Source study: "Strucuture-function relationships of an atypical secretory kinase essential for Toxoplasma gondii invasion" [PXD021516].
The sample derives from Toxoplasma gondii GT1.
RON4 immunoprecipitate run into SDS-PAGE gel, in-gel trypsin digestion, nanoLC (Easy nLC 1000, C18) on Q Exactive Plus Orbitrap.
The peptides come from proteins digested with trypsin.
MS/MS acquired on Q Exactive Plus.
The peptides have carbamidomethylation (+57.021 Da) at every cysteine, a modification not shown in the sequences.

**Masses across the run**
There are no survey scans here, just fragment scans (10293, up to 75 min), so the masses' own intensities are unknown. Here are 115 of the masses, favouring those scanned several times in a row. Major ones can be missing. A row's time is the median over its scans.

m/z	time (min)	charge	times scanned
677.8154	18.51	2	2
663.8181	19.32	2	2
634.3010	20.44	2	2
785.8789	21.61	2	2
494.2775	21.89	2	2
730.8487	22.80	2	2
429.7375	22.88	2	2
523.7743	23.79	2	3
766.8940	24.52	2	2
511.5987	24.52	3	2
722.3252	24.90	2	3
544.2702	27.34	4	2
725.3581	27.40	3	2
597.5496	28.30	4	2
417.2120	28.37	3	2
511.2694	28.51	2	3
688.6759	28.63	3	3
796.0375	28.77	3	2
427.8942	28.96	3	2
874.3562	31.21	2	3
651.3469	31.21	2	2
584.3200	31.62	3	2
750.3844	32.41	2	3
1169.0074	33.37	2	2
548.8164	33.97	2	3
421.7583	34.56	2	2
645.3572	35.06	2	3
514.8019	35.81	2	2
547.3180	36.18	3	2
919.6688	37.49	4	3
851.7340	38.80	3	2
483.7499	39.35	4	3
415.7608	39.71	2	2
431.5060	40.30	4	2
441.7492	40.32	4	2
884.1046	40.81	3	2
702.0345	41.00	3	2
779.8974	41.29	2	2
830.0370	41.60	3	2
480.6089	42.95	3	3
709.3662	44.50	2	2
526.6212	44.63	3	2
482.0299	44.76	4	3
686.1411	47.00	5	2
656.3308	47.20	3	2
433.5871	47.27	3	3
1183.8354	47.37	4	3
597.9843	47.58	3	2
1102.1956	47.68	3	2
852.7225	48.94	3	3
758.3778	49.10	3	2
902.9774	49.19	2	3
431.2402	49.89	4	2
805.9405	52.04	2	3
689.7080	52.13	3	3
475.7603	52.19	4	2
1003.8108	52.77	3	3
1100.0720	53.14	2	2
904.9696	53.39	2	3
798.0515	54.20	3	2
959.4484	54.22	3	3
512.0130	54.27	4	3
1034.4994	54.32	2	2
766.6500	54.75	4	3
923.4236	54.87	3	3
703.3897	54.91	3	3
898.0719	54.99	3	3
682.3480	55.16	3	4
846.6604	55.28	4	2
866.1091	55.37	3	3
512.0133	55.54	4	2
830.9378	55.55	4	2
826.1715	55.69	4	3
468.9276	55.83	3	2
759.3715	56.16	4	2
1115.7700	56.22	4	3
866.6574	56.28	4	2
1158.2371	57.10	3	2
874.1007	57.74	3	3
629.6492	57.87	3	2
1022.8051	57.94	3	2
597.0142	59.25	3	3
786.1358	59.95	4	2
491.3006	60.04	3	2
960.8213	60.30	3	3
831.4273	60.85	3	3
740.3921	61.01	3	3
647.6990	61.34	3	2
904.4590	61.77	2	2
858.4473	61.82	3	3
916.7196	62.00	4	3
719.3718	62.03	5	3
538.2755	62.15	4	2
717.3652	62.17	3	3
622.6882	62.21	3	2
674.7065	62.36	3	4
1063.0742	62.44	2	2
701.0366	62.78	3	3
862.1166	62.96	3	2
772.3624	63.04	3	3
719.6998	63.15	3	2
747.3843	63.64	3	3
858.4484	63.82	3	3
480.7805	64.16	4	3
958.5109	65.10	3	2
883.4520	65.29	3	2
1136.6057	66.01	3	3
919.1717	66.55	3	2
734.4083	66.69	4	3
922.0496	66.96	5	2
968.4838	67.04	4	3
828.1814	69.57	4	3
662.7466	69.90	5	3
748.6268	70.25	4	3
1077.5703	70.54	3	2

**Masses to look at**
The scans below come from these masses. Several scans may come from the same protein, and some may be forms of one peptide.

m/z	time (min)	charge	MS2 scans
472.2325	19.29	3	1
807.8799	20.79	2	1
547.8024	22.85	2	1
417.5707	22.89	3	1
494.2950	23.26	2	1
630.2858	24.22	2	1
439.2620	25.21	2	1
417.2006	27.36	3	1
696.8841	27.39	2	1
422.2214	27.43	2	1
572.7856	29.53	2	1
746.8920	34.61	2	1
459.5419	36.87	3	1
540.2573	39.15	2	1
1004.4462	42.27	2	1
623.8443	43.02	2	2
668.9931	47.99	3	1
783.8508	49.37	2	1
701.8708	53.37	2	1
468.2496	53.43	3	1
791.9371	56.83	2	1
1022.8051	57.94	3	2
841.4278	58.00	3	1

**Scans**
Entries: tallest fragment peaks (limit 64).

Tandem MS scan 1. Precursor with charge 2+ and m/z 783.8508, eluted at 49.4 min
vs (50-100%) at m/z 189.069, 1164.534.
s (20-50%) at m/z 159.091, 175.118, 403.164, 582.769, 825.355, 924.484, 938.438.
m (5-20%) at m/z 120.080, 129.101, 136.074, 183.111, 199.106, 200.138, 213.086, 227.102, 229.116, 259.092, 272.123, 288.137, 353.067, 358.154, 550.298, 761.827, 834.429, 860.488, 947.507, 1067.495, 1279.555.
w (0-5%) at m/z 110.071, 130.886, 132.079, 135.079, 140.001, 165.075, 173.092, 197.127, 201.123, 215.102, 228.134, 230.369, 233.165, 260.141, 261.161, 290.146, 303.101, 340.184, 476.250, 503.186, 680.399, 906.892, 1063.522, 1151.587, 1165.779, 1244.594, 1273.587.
Peptide candidates:
1. MGVDPELCDFIDR: very strong, 99%
Interpreted peaks:
  175.118 y1
  290.146 y2
  550.298 y4
  825.355 y6
  938.438 y7
  1164.534 y9
  582.769 y9(2+)
  1279.555 y10
  189.069 b2
  288.137 b3
  403.164 b4
  260.141 a3
  199.106 int. PE-28
  201.123 int. ID-28
  213.086 int. DP
  215.102 int. VD
  227.102 int. PE
  229.116 int. ID
  233.165 int. FI-28
  261.161 int. FI
  272.123 int. GVD
  340.184 int. PEL
  120.080 Imm-F

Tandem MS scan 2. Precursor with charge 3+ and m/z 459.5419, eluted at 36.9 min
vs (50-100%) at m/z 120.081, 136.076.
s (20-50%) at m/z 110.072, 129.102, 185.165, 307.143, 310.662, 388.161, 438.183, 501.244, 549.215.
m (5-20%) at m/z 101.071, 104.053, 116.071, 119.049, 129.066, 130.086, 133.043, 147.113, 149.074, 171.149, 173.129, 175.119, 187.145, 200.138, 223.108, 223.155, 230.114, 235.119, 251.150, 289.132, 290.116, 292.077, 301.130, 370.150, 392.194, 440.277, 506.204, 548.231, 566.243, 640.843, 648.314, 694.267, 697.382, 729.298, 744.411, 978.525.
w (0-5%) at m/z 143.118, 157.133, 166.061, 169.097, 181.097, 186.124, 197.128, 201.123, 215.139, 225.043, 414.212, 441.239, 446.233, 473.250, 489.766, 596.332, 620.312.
Peptide candidates:
1. SYHIFYQMCK: very strong, 99%
Interpreted peaks:
  147.113 y1
  307.143 y2
  438.183 y3
  566.243 y4
  729.298 y5
  388.161 b3
  501.244 b4
  648.314 b5
  129.102 y1-18
  130.086 y1-17
  289.132 y2-18
  290.116 y2-17
  548.231 y4-18
  549.215 y4-17
  370.150 b3-18
  223.108 a2
  473.250 a4
  223.155 int. HI-28
  251.150 int. HI
  292.077 int. MC
  301.130 int. YH
  414.212 int. YHI
  101.071 Imm-Q
  104.053 Imm-M
  110.072 Imm-H
  120.081 Imm-F
  133.043 Imm-C(cam)
  136.076 Imm-Y

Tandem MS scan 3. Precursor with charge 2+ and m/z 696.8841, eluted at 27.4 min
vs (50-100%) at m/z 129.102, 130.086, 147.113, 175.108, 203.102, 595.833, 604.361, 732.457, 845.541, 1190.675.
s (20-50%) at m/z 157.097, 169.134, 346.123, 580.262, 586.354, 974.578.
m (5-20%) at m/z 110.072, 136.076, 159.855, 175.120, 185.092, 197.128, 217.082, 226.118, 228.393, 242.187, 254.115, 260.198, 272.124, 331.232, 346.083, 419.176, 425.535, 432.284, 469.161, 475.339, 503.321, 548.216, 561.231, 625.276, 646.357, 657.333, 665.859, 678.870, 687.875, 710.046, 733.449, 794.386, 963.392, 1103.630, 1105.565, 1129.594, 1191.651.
Peptide candidates:
1. TTSEELKTATALK: very strong, 99%
Interpreted peaks:
  147.113 y1
  260.198 y2
  331.232 y3
  432.284 y4
  503.321 y5
  604.361 y6
  732.457 y7
  845.541 y8
  974.578 y9
  1103.630 y10
  1190.675 y11
  595.833 y11(2+)
  646.357 y12(2+)
  203.102 b2
  419.176 b4
  548.216 b5
  129.102 y1-18
  130.086 y1-17
  242.187 y2-18
  586.354 y6-18
  185.092 b2-18
  272.124 b3-18
  175.108 a2
  687.875 parent-18(2+)
  217.082 int. SE
  346.123 int. SEE

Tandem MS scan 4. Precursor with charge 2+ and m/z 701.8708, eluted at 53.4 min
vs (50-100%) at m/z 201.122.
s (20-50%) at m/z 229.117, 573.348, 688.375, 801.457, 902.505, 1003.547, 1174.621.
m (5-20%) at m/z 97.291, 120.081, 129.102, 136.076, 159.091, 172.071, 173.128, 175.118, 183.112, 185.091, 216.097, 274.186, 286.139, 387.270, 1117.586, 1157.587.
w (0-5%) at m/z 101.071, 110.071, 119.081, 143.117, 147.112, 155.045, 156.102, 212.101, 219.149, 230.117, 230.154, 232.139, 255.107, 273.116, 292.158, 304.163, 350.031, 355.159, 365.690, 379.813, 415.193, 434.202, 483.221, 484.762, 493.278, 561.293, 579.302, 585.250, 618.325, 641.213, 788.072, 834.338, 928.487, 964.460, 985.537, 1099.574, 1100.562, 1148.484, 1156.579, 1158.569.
Peptide candidates:
1. DLGNTTLDWIVR: very strong, 99%
Interpreted peaks:
  175.118 y1
  274.186 y2
  387.270 y3
  573.348 y4
  688.375 y5
  801.457 y6
  902.505 y7
  1003.547 y8
  1117.586 y9
  1174.621 y10
  229.117 b2
  286.139 b3
  985.537 y8-18
  493.278 y8-18(2+)
  1099.574 y9-18
  1100.562 y9-17
  1157.587 y10-17
  579.302 y10-17(2+)
  483.221 b5-18
  585.250 b6-17
  201.122 a2
  172.071 int. GN
  216.097 int. NT
  255.107 int. GNT-18
  273.116 int. GNT
  415.193 int. LDW
  159.091 Imm-W

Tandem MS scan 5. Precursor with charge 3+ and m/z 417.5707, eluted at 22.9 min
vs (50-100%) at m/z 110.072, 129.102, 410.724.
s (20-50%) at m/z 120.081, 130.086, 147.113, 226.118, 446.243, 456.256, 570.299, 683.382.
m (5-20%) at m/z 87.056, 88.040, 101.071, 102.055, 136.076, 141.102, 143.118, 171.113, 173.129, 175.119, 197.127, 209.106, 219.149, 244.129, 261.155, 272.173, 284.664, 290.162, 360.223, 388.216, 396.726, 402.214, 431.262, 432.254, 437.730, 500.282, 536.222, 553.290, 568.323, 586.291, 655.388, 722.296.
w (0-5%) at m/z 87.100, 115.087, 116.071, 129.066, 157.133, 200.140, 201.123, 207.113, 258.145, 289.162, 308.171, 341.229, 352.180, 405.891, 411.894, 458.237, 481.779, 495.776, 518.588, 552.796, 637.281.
Peptide candidates:
1. RALDNLHAVNK: very strong, 99%
Interpreted peaks:
  147.113 y1
  261.155 y2
  360.223 y3
  431.262 y4
  568.323 y5
  284.664 y5(2+)
  341.229 b3
  456.256 b4
  570.299 b5
  683.382 b6
  410.724 b7(2+)
  446.243 b8(2+)
  495.776 b9(2+)
  552.796 b10(2+)
  129.102 y1-18
  130.086 y1-17
  244.129 y2-17
  402.214 b7-17(2+)
  437.730 b8-17(2+)
  655.388 a6
  411.894 parent-17(3+)
  143.118 int. AV-28
  171.113 int. AV
  308.171 int. HAV
  87.056 Imm-N
  88.040 Imm-D
  110.072 Imm-H

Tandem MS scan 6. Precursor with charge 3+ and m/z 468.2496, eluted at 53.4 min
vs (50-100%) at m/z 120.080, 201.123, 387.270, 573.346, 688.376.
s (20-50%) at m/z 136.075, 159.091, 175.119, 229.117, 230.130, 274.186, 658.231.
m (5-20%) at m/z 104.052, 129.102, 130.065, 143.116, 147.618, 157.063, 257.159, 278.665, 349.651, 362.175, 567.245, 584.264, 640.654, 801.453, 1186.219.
The same neutral mass as scan 4, in a different charge state and at about the same time. Recurring here: scan 4's b2, y1, y2, y3, y4, y5 and y6.
Peptide candidates:
1. DLGNTTLDWIVR: very strong, 99%
Interpreted peaks:
  175.119 y1
  274.186 y2
  387.270 y3
  573.346 y4
  688.376 y5
  801.453 y6
  229.117 b2
  257.159 y2-17
  278.665 y4-17(2+)
  584.264 b6-18
  201.123 a2
  159.091 Imm-W

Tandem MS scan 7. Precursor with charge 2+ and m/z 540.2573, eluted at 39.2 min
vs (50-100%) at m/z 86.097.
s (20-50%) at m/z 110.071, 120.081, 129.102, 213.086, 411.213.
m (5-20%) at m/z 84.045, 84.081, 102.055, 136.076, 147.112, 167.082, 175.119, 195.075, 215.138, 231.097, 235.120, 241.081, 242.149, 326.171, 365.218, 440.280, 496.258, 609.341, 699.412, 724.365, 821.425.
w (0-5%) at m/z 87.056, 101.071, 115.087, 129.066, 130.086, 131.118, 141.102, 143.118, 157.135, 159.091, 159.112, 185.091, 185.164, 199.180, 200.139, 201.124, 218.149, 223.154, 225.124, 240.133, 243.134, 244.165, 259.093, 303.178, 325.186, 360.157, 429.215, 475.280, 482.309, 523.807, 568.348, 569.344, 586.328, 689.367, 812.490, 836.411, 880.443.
Peptide candidates:
1. EEPDLMFAK: very strong, 99%
Interpreted peaks:
  147.112 y1
  218.149 y2
  365.218 y3
  496.258 y4
  609.341 y5
  724.365 y6
  821.425 y7
  411.213 y7(2+)
  259.093 b2
  129.102 y1-18
  130.086 y1-17
  200.139 y2-18
  201.124 y2-17
  241.081 b2-18
  102.055 a1
  231.097 a2
  185.091 int. PD-28
  213.086 int. PD
  326.171 int. PDL
  360.157 int. DLM
  84.045 Imm-E-18
  84.081 Imm-K-17
  86.097 Imm-L/I
  120.081 Imm-F

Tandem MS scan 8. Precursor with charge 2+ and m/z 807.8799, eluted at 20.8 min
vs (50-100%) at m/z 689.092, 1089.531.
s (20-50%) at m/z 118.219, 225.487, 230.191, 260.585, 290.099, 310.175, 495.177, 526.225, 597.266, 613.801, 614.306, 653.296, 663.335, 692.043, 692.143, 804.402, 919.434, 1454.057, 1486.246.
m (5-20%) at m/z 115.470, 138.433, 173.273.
Peptide candidates:
1. SSDVHAVDHSGNVYK: very strong, 99%
Interpreted peaks:
  310.175 y2
  804.402 y7
  919.434 y8
  1089.531 y10
  613.801 y11(2+)
  663.335 y12(2+)
  290.099 b3
  526.225 b5
  597.266 b6
  653.296 b13(2+)
  614.306 y11(2+) 13C

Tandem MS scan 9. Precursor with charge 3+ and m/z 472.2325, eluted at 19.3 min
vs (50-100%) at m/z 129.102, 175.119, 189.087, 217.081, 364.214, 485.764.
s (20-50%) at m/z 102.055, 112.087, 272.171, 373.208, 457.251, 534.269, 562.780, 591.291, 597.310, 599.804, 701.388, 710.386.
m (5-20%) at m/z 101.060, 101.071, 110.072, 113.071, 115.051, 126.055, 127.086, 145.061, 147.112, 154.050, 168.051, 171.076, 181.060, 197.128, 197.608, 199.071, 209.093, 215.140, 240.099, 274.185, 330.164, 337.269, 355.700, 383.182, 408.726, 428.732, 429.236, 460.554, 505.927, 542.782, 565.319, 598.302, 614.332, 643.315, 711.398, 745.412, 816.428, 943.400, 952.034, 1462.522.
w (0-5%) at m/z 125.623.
Peptide candidates:
1. ESGGNGPAYGPPRR: very strong, 99%
Interpreted peaks:
  175.119 y1
  745.412 y6
  373.208 y6(2+)
  408.726 y7(2+)
  457.251 y8(2+)
  485.764 y9(2+)
  542.782 y10(2+)
  599.804 y12(2+)
  643.315 y13(2+)
  217.081 b2
  565.319 y5-17
  534.269 y10-17(2+)
  562.780 y11-17(2+)
  591.291 y12-17(2+)
  199.071 b2-18
  102.055 a1
  189.087 a2
  115.051 int. GG
  145.061 int. SG
  112.087 Imm-R-17

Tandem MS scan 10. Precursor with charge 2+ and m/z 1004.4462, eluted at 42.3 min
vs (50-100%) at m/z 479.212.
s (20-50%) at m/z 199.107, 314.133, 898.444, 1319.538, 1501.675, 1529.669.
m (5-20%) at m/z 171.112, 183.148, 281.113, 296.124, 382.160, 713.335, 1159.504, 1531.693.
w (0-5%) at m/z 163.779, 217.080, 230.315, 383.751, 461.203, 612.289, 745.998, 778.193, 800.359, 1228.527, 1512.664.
Peptide candidates:
1. AGAGAFHTSGSTGGCPIPTDF: strong, 90%
Interpreted peaks:
  281.113 y2
  382.160 y3
  479.212 y4
  612.289 b7
  713.335 b8
  800.359 b9
  1159.504 b14
  1319.538 b15
  1529.669 b17
  461.203 y4-18
  1501.675 a17
  171.112 int. PT-28
  199.107 int. PT
  217.080 int. TD
  296.124 int. PTD-18
  314.133 int. PTD

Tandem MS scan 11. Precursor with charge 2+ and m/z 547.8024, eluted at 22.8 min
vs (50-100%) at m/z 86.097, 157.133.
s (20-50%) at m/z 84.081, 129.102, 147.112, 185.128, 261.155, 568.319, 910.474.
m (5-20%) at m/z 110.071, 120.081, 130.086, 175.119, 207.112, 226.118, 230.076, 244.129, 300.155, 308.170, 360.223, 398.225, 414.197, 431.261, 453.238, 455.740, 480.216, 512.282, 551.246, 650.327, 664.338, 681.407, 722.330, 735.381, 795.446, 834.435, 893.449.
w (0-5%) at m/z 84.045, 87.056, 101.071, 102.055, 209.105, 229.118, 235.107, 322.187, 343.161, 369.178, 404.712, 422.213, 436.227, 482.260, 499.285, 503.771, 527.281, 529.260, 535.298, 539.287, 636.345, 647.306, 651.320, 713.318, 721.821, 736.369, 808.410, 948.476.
Relative to scan 5, this peptide measures about 156.10 Da lighter. Recurring here: scan 5's y1, y2, y3, y4 and y5. Shifted by that mass: scan 5's b3 to 185.128 (b2 here), b4 to 300.155 (b3 here), b5 to 414.197 (b4 here), b6 to 527.281 (b5 here).
Peptide candidates:
1. ALDNLHAVNK: very strong, 99%
Interpreted peaks:
  147.112 y1
  261.155 y2
  360.223 y3
  431.261 y4
  568.319 y5
  681.407 y6
  795.446 y7
  398.225 y7(2+)
  910.474 y8
  455.740 y8(2+)
  512.282 y9(2+)
  185.128 b2
  300.155 b3
  414.197 b4
  527.281 b5
  664.338 b6
  735.381 b7
  129.102 y1-18
  130.086 y1-17
  244.129 y2-17
  893.449 y8-17
  503.771 y9-17(2+)
  157.133 a2
  499.285 a5
  636.345 a6
  539.287 parent-17(2+)
  229.118 int. LD
  230.076 int. DN
  308.170 int. HAV
  322.187 int. LHA
  343.161 int. LDN
  422.213 int. HAVN
  436.227 int. NLHA
  480.216 int. DNLH
  84.081 Imm-K-17
  86.097 Imm-L/I
  87.056 Imm-N
  110.071 Imm-H

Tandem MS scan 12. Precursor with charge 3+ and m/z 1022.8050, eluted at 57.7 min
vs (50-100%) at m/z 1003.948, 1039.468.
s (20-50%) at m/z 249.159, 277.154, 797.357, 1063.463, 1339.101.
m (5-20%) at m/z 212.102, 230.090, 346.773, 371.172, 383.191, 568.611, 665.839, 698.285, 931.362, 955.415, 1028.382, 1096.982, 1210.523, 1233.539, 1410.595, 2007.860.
Peptide candidates:
1. YINPLCLDAPGIDDVAEFHEVCESFR: strong, 90%
Interpreted peaks:
  698.285 y5
  797.357 y6
  1063.463 y8
  1210.523 y9
  1410.595 y11
  955.415 y16(2+)
  1003.948 y17(2+)
  1039.468 y18(2+)
  1096.982 y19(2+)
  1233.539 y21(2+)
  277.154 b2
  249.159 a2
  212.102 int. NP
  371.172 int. PLC
  383.191 int. PGID

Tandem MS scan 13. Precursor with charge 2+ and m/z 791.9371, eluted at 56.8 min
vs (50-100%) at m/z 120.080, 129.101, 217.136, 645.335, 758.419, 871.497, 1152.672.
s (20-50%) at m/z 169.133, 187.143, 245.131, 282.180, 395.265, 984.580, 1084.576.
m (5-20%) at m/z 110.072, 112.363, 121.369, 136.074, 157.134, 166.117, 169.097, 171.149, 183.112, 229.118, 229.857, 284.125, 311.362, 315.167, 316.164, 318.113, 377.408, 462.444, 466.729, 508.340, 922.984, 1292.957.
Peptide candidates:
1. LMADPAILLPEFPR: very strong, 99%
Interpreted peaks:
  645.335 y5
  758.419 y6
  871.497 y7
  984.580 y8
  1152.672 y10
  245.131 b2
  316.164 b3
  217.136 a2
  169.097 int. PA
  282.180 int. PAI
  284.125 int. ADP
  395.265 int. PAIL
  120.080 Imm-F

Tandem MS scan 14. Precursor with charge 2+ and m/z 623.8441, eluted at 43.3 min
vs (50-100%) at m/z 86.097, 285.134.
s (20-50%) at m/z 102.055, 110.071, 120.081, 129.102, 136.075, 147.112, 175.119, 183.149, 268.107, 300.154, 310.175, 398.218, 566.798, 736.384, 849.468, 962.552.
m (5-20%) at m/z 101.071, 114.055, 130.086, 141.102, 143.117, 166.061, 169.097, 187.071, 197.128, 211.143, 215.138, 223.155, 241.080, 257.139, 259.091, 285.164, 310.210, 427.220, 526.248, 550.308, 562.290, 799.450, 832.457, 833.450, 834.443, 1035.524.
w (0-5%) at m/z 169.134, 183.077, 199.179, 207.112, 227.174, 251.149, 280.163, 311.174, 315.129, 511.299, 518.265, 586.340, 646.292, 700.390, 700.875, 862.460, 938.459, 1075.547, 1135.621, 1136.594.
Peptide candidates:
1. FHILPLSEYK: very strong, 99%
Interpreted peaks:
  147.112 y1
  310.175 y2
  526.248 y4
  736.384 y6
  849.468 y7
  962.552 y8
  550.308 y9(2+)
  285.134 b2
  398.218 b3
  511.299 b4
  129.102 y1-18
  130.086 y1-17
  257.139 a2
  183.149 int. LP-28
  199.179 int. IL-28
  211.143 int. LP
  223.155 int. HI-28
  227.174 int. IL
  251.149 int. HI
  427.220 int. PLSE
  86.097 Imm-L/I
  102.055 Imm-E
  110.071 Imm-H
  120.081 Imm-F
  136.075 Imm-Y

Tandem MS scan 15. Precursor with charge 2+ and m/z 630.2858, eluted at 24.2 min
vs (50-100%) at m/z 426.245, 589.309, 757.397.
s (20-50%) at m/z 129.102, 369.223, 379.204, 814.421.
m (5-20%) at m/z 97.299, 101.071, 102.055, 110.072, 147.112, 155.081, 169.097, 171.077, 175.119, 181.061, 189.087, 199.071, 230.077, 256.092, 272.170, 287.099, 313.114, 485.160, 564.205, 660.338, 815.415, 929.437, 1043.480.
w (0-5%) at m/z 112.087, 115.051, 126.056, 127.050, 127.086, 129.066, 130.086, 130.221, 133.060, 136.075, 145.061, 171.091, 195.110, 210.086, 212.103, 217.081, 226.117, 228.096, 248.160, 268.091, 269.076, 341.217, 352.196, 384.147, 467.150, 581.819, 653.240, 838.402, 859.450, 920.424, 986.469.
Peptide candidates:
1. ESGGN[+0.9840]GPAYGPPR: very strong, 99%
Interpreted peaks:
  175.119 y1
  272.170 y2
  369.223 y3
  426.245 y4
  589.309 y5
  660.338 y6
  757.397 y7
  379.204 y7(2+)
  814.421 y8
  929.437 y9
  986.469 y10
  1043.480 y11
  217.081 b2
  352.196 y3-17
  199.071 b2-18
  256.092 b3-18
  313.114 b4-18
  485.160 b6-18
  653.240 b8-18
  102.055 a1
  189.087 a2
  115.051 int. GG
  127.050 int. SG-18
  127.086 int. GP-28
  145.061 int. SG
  155.081 int. GP
  169.097 int. PA
  195.110 int. PP
  226.117 int. GPA
  230.077 int. GGN[+0.9840]
  287.099 int. GGN[+0.9840]G
  112.087 Imm-R-17
  136.075 Imm-Y

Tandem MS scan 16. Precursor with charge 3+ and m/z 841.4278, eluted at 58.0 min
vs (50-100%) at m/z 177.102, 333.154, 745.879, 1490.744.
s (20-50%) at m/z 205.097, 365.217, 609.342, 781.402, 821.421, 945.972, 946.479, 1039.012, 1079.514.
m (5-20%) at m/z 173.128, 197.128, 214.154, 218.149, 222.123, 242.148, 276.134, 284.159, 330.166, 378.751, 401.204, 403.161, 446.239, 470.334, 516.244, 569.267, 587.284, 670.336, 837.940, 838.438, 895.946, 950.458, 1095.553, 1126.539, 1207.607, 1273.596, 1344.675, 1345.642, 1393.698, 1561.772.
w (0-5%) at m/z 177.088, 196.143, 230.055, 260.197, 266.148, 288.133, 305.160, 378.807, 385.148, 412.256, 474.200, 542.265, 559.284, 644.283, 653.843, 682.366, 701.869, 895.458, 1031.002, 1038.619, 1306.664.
Against scan 7, the neutral mass is about 1442.76 Da heavier. Recurring here: scan 7's y2, y3, y5 and y7.
Peptide candidates:
1. GFQIWTDLAPSVKEEPDLMFAK: very strong, 99%
Interpreted peaks:
  218.149 y2
  365.217 y3
  609.342 y5
  821.421 y7
  950.458 y8
  1079.514 y9
  1207.607 y10
  1306.664 y11
  653.843 y11(2+)
  1393.698 y12
  1490.744 y13
  745.879 y13(2+)
  1561.772 y14
  781.402 y14(2+)
  837.940 y15(2+)
  895.458 y16(2+)
  945.972 y17(2+)
  1039.012 y18(2+)
  1095.553 y19(2+)
  205.097 b2
  333.154 b3
  446.239 b4
  177.102 a2
  305.160 a3
  214.154 int. QI-28
  242.148 int. QI
  266.148 int. PSV-18
  276.134 int. FQ
  284.159 int. PSV
  288.133 int. WT
  330.166 int. TDL
  385.148 int. WTD-18
  401.204 int. TDLA
  403.161 int. WTD
  412.256 int. PSVK
  516.244 int. IWTD
  670.336 int. PSVKEE
  838.438 y15(2+) 13C
  946.479 y17(2+) 13C

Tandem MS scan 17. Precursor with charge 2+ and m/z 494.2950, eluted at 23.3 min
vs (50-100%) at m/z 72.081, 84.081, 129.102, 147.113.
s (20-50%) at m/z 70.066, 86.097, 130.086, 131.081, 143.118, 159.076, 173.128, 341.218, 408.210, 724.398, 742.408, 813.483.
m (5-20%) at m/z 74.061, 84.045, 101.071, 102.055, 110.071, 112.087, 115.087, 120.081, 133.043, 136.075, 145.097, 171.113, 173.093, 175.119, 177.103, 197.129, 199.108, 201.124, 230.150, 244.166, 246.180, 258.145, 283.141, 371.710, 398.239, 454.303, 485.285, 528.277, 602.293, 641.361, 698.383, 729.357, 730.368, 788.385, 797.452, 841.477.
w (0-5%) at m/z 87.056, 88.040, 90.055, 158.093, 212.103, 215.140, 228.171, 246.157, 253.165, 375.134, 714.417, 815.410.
Peptide candidates:
1. IREELTVK: strong, 90%
Interpreted peaks:
  147.113 y1
  246.180 y2
  528.277 b4
  641.361 b5
  742.408 b6
  371.710 b6(2+)
  841.477 b7
  129.102 y1-18
  130.086 y1-17
  228.171 y2-18
  253.165 b2-17
  724.398 b6-18
  714.417 a6
  813.483 a7
  485.285 parent-18(2+)
  72.081 Imm-V
  74.061 Imm-T
  84.045 Imm-E-18
  84.081 Imm-K-17
  86.097 Imm-L/I
  102.055 Imm-E
  112.087 Imm-R-17

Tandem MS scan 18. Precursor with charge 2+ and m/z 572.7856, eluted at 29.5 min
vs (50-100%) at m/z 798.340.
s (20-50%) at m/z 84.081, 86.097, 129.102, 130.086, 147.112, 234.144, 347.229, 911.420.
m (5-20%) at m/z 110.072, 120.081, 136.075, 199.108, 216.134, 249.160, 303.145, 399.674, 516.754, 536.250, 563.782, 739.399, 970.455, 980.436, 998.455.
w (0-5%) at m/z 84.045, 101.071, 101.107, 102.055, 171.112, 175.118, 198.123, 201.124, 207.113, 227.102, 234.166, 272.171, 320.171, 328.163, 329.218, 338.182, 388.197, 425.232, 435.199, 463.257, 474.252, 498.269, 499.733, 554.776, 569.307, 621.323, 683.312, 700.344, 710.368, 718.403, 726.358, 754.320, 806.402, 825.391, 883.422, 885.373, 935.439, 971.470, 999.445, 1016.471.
Peptide candidates:
1. YRDTFDLSK: very strong, 99%
Interpreted peaks:
  147.112 y1
  234.144 y2
  347.229 y3
  710.368 y6
  825.391 y7
  320.171 b2
  435.199 b3
  536.250 b4
  683.312 b5
  798.340 b6
  399.674 b6(2+)
  911.420 b7
  998.455 b8
  499.733 b8(2+)
  129.102 y1-18
  130.086 y1-17
  216.134 y2-18
  329.218 y3-18
  303.145 b2-17
  980.436 b8-18
  970.455 a8
  563.782 parent-18(2+)
  201.124 int. LS
  84.081 Imm-K-17
  86.097 Imm-L/I
  101.107 Imm-K
  120.081 Imm-F
  136.075 Imm-Y

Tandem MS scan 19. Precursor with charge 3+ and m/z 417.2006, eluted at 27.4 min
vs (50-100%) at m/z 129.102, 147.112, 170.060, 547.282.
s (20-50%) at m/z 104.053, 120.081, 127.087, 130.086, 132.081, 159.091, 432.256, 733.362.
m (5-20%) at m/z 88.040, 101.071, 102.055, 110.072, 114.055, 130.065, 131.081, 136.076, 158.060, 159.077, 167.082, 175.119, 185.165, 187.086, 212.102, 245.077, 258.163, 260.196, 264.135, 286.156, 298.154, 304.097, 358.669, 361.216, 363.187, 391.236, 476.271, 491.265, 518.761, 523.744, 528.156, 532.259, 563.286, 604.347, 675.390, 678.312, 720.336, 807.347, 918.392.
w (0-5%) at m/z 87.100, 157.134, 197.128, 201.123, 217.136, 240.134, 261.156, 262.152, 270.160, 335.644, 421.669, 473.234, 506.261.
Peptide candidates:
1. WKQEDGDMLK: very strong, 99%
Interpreted peaks:
  147.112 y1
  260.196 y2
  391.236 y3
  506.261 y4
  563.286 y5
  678.312 y6
  807.347 y7
  532.259 y9(2+)
  129.102 y1-18
  130.086 y1-17
  918.392 y8-17
  523.744 y9-17(2+)
  298.154 b2-17
  335.644 b5-17(2+)
  421.669 b7-17(2+)
  304.097 int. GDM
  88.040 Imm-D
  101.071 Imm-Q
  102.055 Imm-E
  104.053 Imm-M
  159.091 Imm-W

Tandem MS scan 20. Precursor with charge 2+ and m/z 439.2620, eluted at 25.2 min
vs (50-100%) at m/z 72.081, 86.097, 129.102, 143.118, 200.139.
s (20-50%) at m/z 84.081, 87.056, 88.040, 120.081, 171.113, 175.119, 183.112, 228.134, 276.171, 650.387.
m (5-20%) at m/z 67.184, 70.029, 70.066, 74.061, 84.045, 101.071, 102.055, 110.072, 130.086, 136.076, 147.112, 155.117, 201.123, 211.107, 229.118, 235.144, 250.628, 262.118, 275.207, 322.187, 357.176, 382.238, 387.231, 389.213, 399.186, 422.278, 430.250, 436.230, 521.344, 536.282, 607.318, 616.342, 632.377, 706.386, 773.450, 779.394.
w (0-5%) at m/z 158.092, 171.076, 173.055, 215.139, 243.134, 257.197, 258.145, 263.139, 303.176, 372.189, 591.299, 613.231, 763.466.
Peptide candidates:
1. NLEVFKK: very strong, 99%
Interpreted peaks:
  147.112 y1
  275.207 y2
  422.278 y3
  521.344 y4
  650.387 y5
  763.466 y6
  382.238 y6(2+)
  228.134 b2
  357.176 b3
  129.102 y1-18
  130.086 y1-17
  257.197 y2-18
  632.377 y5-18
  211.107 b2-17
  87.056 a1
  200.139 a2
  430.250 parent-18(2+)
  201.123 int. EV-28
  215.139 int. LE-28
  229.118 int. EV
  243.134 int. LE
  276.171 int. FK
  72.081 Imm-V
  84.045 Imm-E-18
  84.081 Imm-K-17
  86.097 Imm-L/I
  102.055 Imm-E
  120.081 Imm-F

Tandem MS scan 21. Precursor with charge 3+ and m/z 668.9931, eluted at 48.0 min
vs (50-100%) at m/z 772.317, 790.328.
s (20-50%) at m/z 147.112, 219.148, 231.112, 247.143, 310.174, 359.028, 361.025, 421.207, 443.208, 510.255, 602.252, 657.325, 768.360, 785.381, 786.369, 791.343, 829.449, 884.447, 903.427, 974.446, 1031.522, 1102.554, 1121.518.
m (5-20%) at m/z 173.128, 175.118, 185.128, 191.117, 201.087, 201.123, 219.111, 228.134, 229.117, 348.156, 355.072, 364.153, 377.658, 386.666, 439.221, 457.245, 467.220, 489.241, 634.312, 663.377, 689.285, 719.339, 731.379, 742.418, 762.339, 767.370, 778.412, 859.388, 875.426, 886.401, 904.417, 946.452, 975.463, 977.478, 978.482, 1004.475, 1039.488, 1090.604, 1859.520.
Peptide candidates:
1. DRTNDSTIAFVQFAEYK: very strong, 99%
Interpreted peaks:
  147.112 y1
  310.174 y2
  439.221 y3
  510.255 y4
  657.325 y5
  785.381 y6
  884.447 y7
  1031.522 y8
  1102.554 y9
  602.252 b5
  689.285 b6
  790.328 b7
  903.427 b8
  974.446 b9
  1121.518 b10
  421.207 y3-18
  767.370 y6-18
  768.360 y6-17
  772.317 b7-18
  386.666 b7-18(2+)
  886.401 b8-17
  443.208 b8-18(2+)
  762.339 a7
  946.452 a9
  185.128 int. IA
  191.117 int. AF-28
  201.087 int. AE
  219.111 int. AF
  219.148 int. FV-28
  228.134 int. VQ
  247.143 int. FV
  348.156 int. FAE

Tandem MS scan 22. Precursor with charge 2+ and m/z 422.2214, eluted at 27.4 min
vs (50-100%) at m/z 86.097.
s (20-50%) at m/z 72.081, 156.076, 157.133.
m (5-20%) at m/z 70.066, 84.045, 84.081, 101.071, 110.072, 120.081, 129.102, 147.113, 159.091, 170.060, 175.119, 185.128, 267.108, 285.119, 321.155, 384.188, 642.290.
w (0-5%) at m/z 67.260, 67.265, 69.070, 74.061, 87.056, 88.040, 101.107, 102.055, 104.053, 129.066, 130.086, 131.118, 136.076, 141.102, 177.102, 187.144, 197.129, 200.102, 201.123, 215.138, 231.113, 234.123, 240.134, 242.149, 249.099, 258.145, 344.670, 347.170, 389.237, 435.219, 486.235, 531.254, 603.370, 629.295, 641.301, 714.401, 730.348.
Peptide candidates:
1. LAQFVEH: very strong, 99%
Interpreted peaks:
  156.076 y1
  285.119 y2
  384.188 y3
  531.254 y4
  730.348 y6
  185.128 b2
  267.108 y2-18
  641.301 y5-18
  642.290 y5-17
  321.155 y5-18(2+)
  157.133 a2
  200.102 int. AQ
  347.170 int. AQF
  72.081 Imm-V
  84.045 Imm-E-18
  86.097 Imm-L/I
  101.071 Imm-Q
  102.055 Imm-E
  110.072 Imm-H
  120.081 Imm-F

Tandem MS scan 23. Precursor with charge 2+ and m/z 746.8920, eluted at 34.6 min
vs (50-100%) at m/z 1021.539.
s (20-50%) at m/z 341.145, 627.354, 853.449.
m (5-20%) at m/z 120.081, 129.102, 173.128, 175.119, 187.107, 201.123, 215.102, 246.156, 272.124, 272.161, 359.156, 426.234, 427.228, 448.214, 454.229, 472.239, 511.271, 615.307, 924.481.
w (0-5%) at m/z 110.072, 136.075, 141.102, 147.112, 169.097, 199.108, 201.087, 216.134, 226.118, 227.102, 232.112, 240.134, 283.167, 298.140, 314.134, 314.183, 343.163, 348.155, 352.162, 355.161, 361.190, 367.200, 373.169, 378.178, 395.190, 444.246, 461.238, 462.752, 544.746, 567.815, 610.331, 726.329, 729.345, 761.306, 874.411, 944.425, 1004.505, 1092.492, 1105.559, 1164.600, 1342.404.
Peptide candidates:
1. DVGSLPAPEPQQVR: very strong, 99%
Interpreted peaks:
  175.119 y1
  627.354 y5
  853.449 y7
  427.228 y7(2+)
  924.481 y8
  462.752 y8(2+)
  1021.539 y9
  511.271 y9(2+)
  567.815 y10(2+)
  215.102 b2
  272.124 b3
  359.156 b4
  472.239 b5
  610.331 y5-17
  1004.505 y9-17
  341.145 b4-18
  454.229 b5-18
  187.107 a2
  444.246 a5
  141.102 int. PA-28
  169.097 int. PA
  173.128 int. SL-28
  199.108 int. PE-28
  201.123 int. SL
  226.118 int. PQ
  227.102 int. PE
  298.140 int. APE
  355.161 int. EPQ
  395.190 int. PAPE

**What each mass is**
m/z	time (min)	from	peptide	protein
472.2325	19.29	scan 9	ESGGNGPAYGPPRR	Splicing factor SF2 (S7UJA0)
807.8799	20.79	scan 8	SSDVHAVDHSGNVYK	Myosin-A (O00934)
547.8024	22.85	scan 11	ALDNLHAVNK	Myosin-A (O00934)
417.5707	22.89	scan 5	RALDNLHAVNK	Myosin-A (O00934)
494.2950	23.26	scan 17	IREELTVK	Myosin-A (O00934)
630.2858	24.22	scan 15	ESGGN[+0.9840]GPAYGPPR	Splicing factor SF2 (S7UJA0)
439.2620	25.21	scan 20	NLEVFKK	Myosin-A (O00934)
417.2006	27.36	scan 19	WKQEDGDMLK	Myosin-A (O00934)
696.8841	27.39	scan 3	TTSEELKTATALK	Myosin-A (O00934)
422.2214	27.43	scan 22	LAQFVEH	Glycoprotein (A0A125YXQ6)
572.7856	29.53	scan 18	YRDTFDLSK	Myosin-A (O00934)
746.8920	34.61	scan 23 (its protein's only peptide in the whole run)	DVGSLPAPEPQQVR	ubiquitinyl hydrolase 1 (A0A125YQX3) (rests on one peptide)
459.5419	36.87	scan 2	SYHIFYQMCK	Myosin-A (O00934)
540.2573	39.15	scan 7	EEPDLMFAK	Myosin-A (O00934)
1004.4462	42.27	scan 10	AGAGAFHTSGSTGGCPIPTDF	Uncharacterized protein (A0A125YLR0)
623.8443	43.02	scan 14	FHILPLSEYK	Myosin-A (O00934)
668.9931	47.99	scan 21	DRTNDSTIAFVQFAEYK	Splicing factor SF2 (S7UJA0)
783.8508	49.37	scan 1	MGVDPELCDFIDR	Glycoprotein (A0A125YXQ6)
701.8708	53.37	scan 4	DLGNTTLDWIVR	Myosin-A (O00934)
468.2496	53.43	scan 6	DLGNTTLDWIVR	Myosin-A (O00934)
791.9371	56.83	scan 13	LMADPAILLPEFPR	RING-type E3 ubiquitin transferase (S7UUM0)
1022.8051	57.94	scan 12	YINPLCLDAPGIDDVAEFHEVCESFR	Myosin-A (O00934)
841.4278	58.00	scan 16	GFQIWTDLAPSVKEEPDLMFAK	Myosin-A (O00934)

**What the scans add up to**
- Scans 1 and 22: 2 peptides of Glycoprotein (TGGT1_214790, A0A125YXQ6). These scans cover residues 248-260 and 277-283 of its 283 residues.
- Scans 2, 3, 4, 5, 6, 7, 8, 11, 12, 14, 16, 17, 18, 19 and 20: 14 peptides of Myosin-A (O00934). These scans cover residues 5-17, 20-56, 144-164, 175-185, 288-297, 307-342, 387-393, 405-412 and 425-434 of its 831 residues.
- Scans 9, 15 and 21: 3 peptides of Splicing factor SF2 (TGGT1_319530, S7UJA0). These scans cover residues 54-70 and 115-128 of its 450 residues.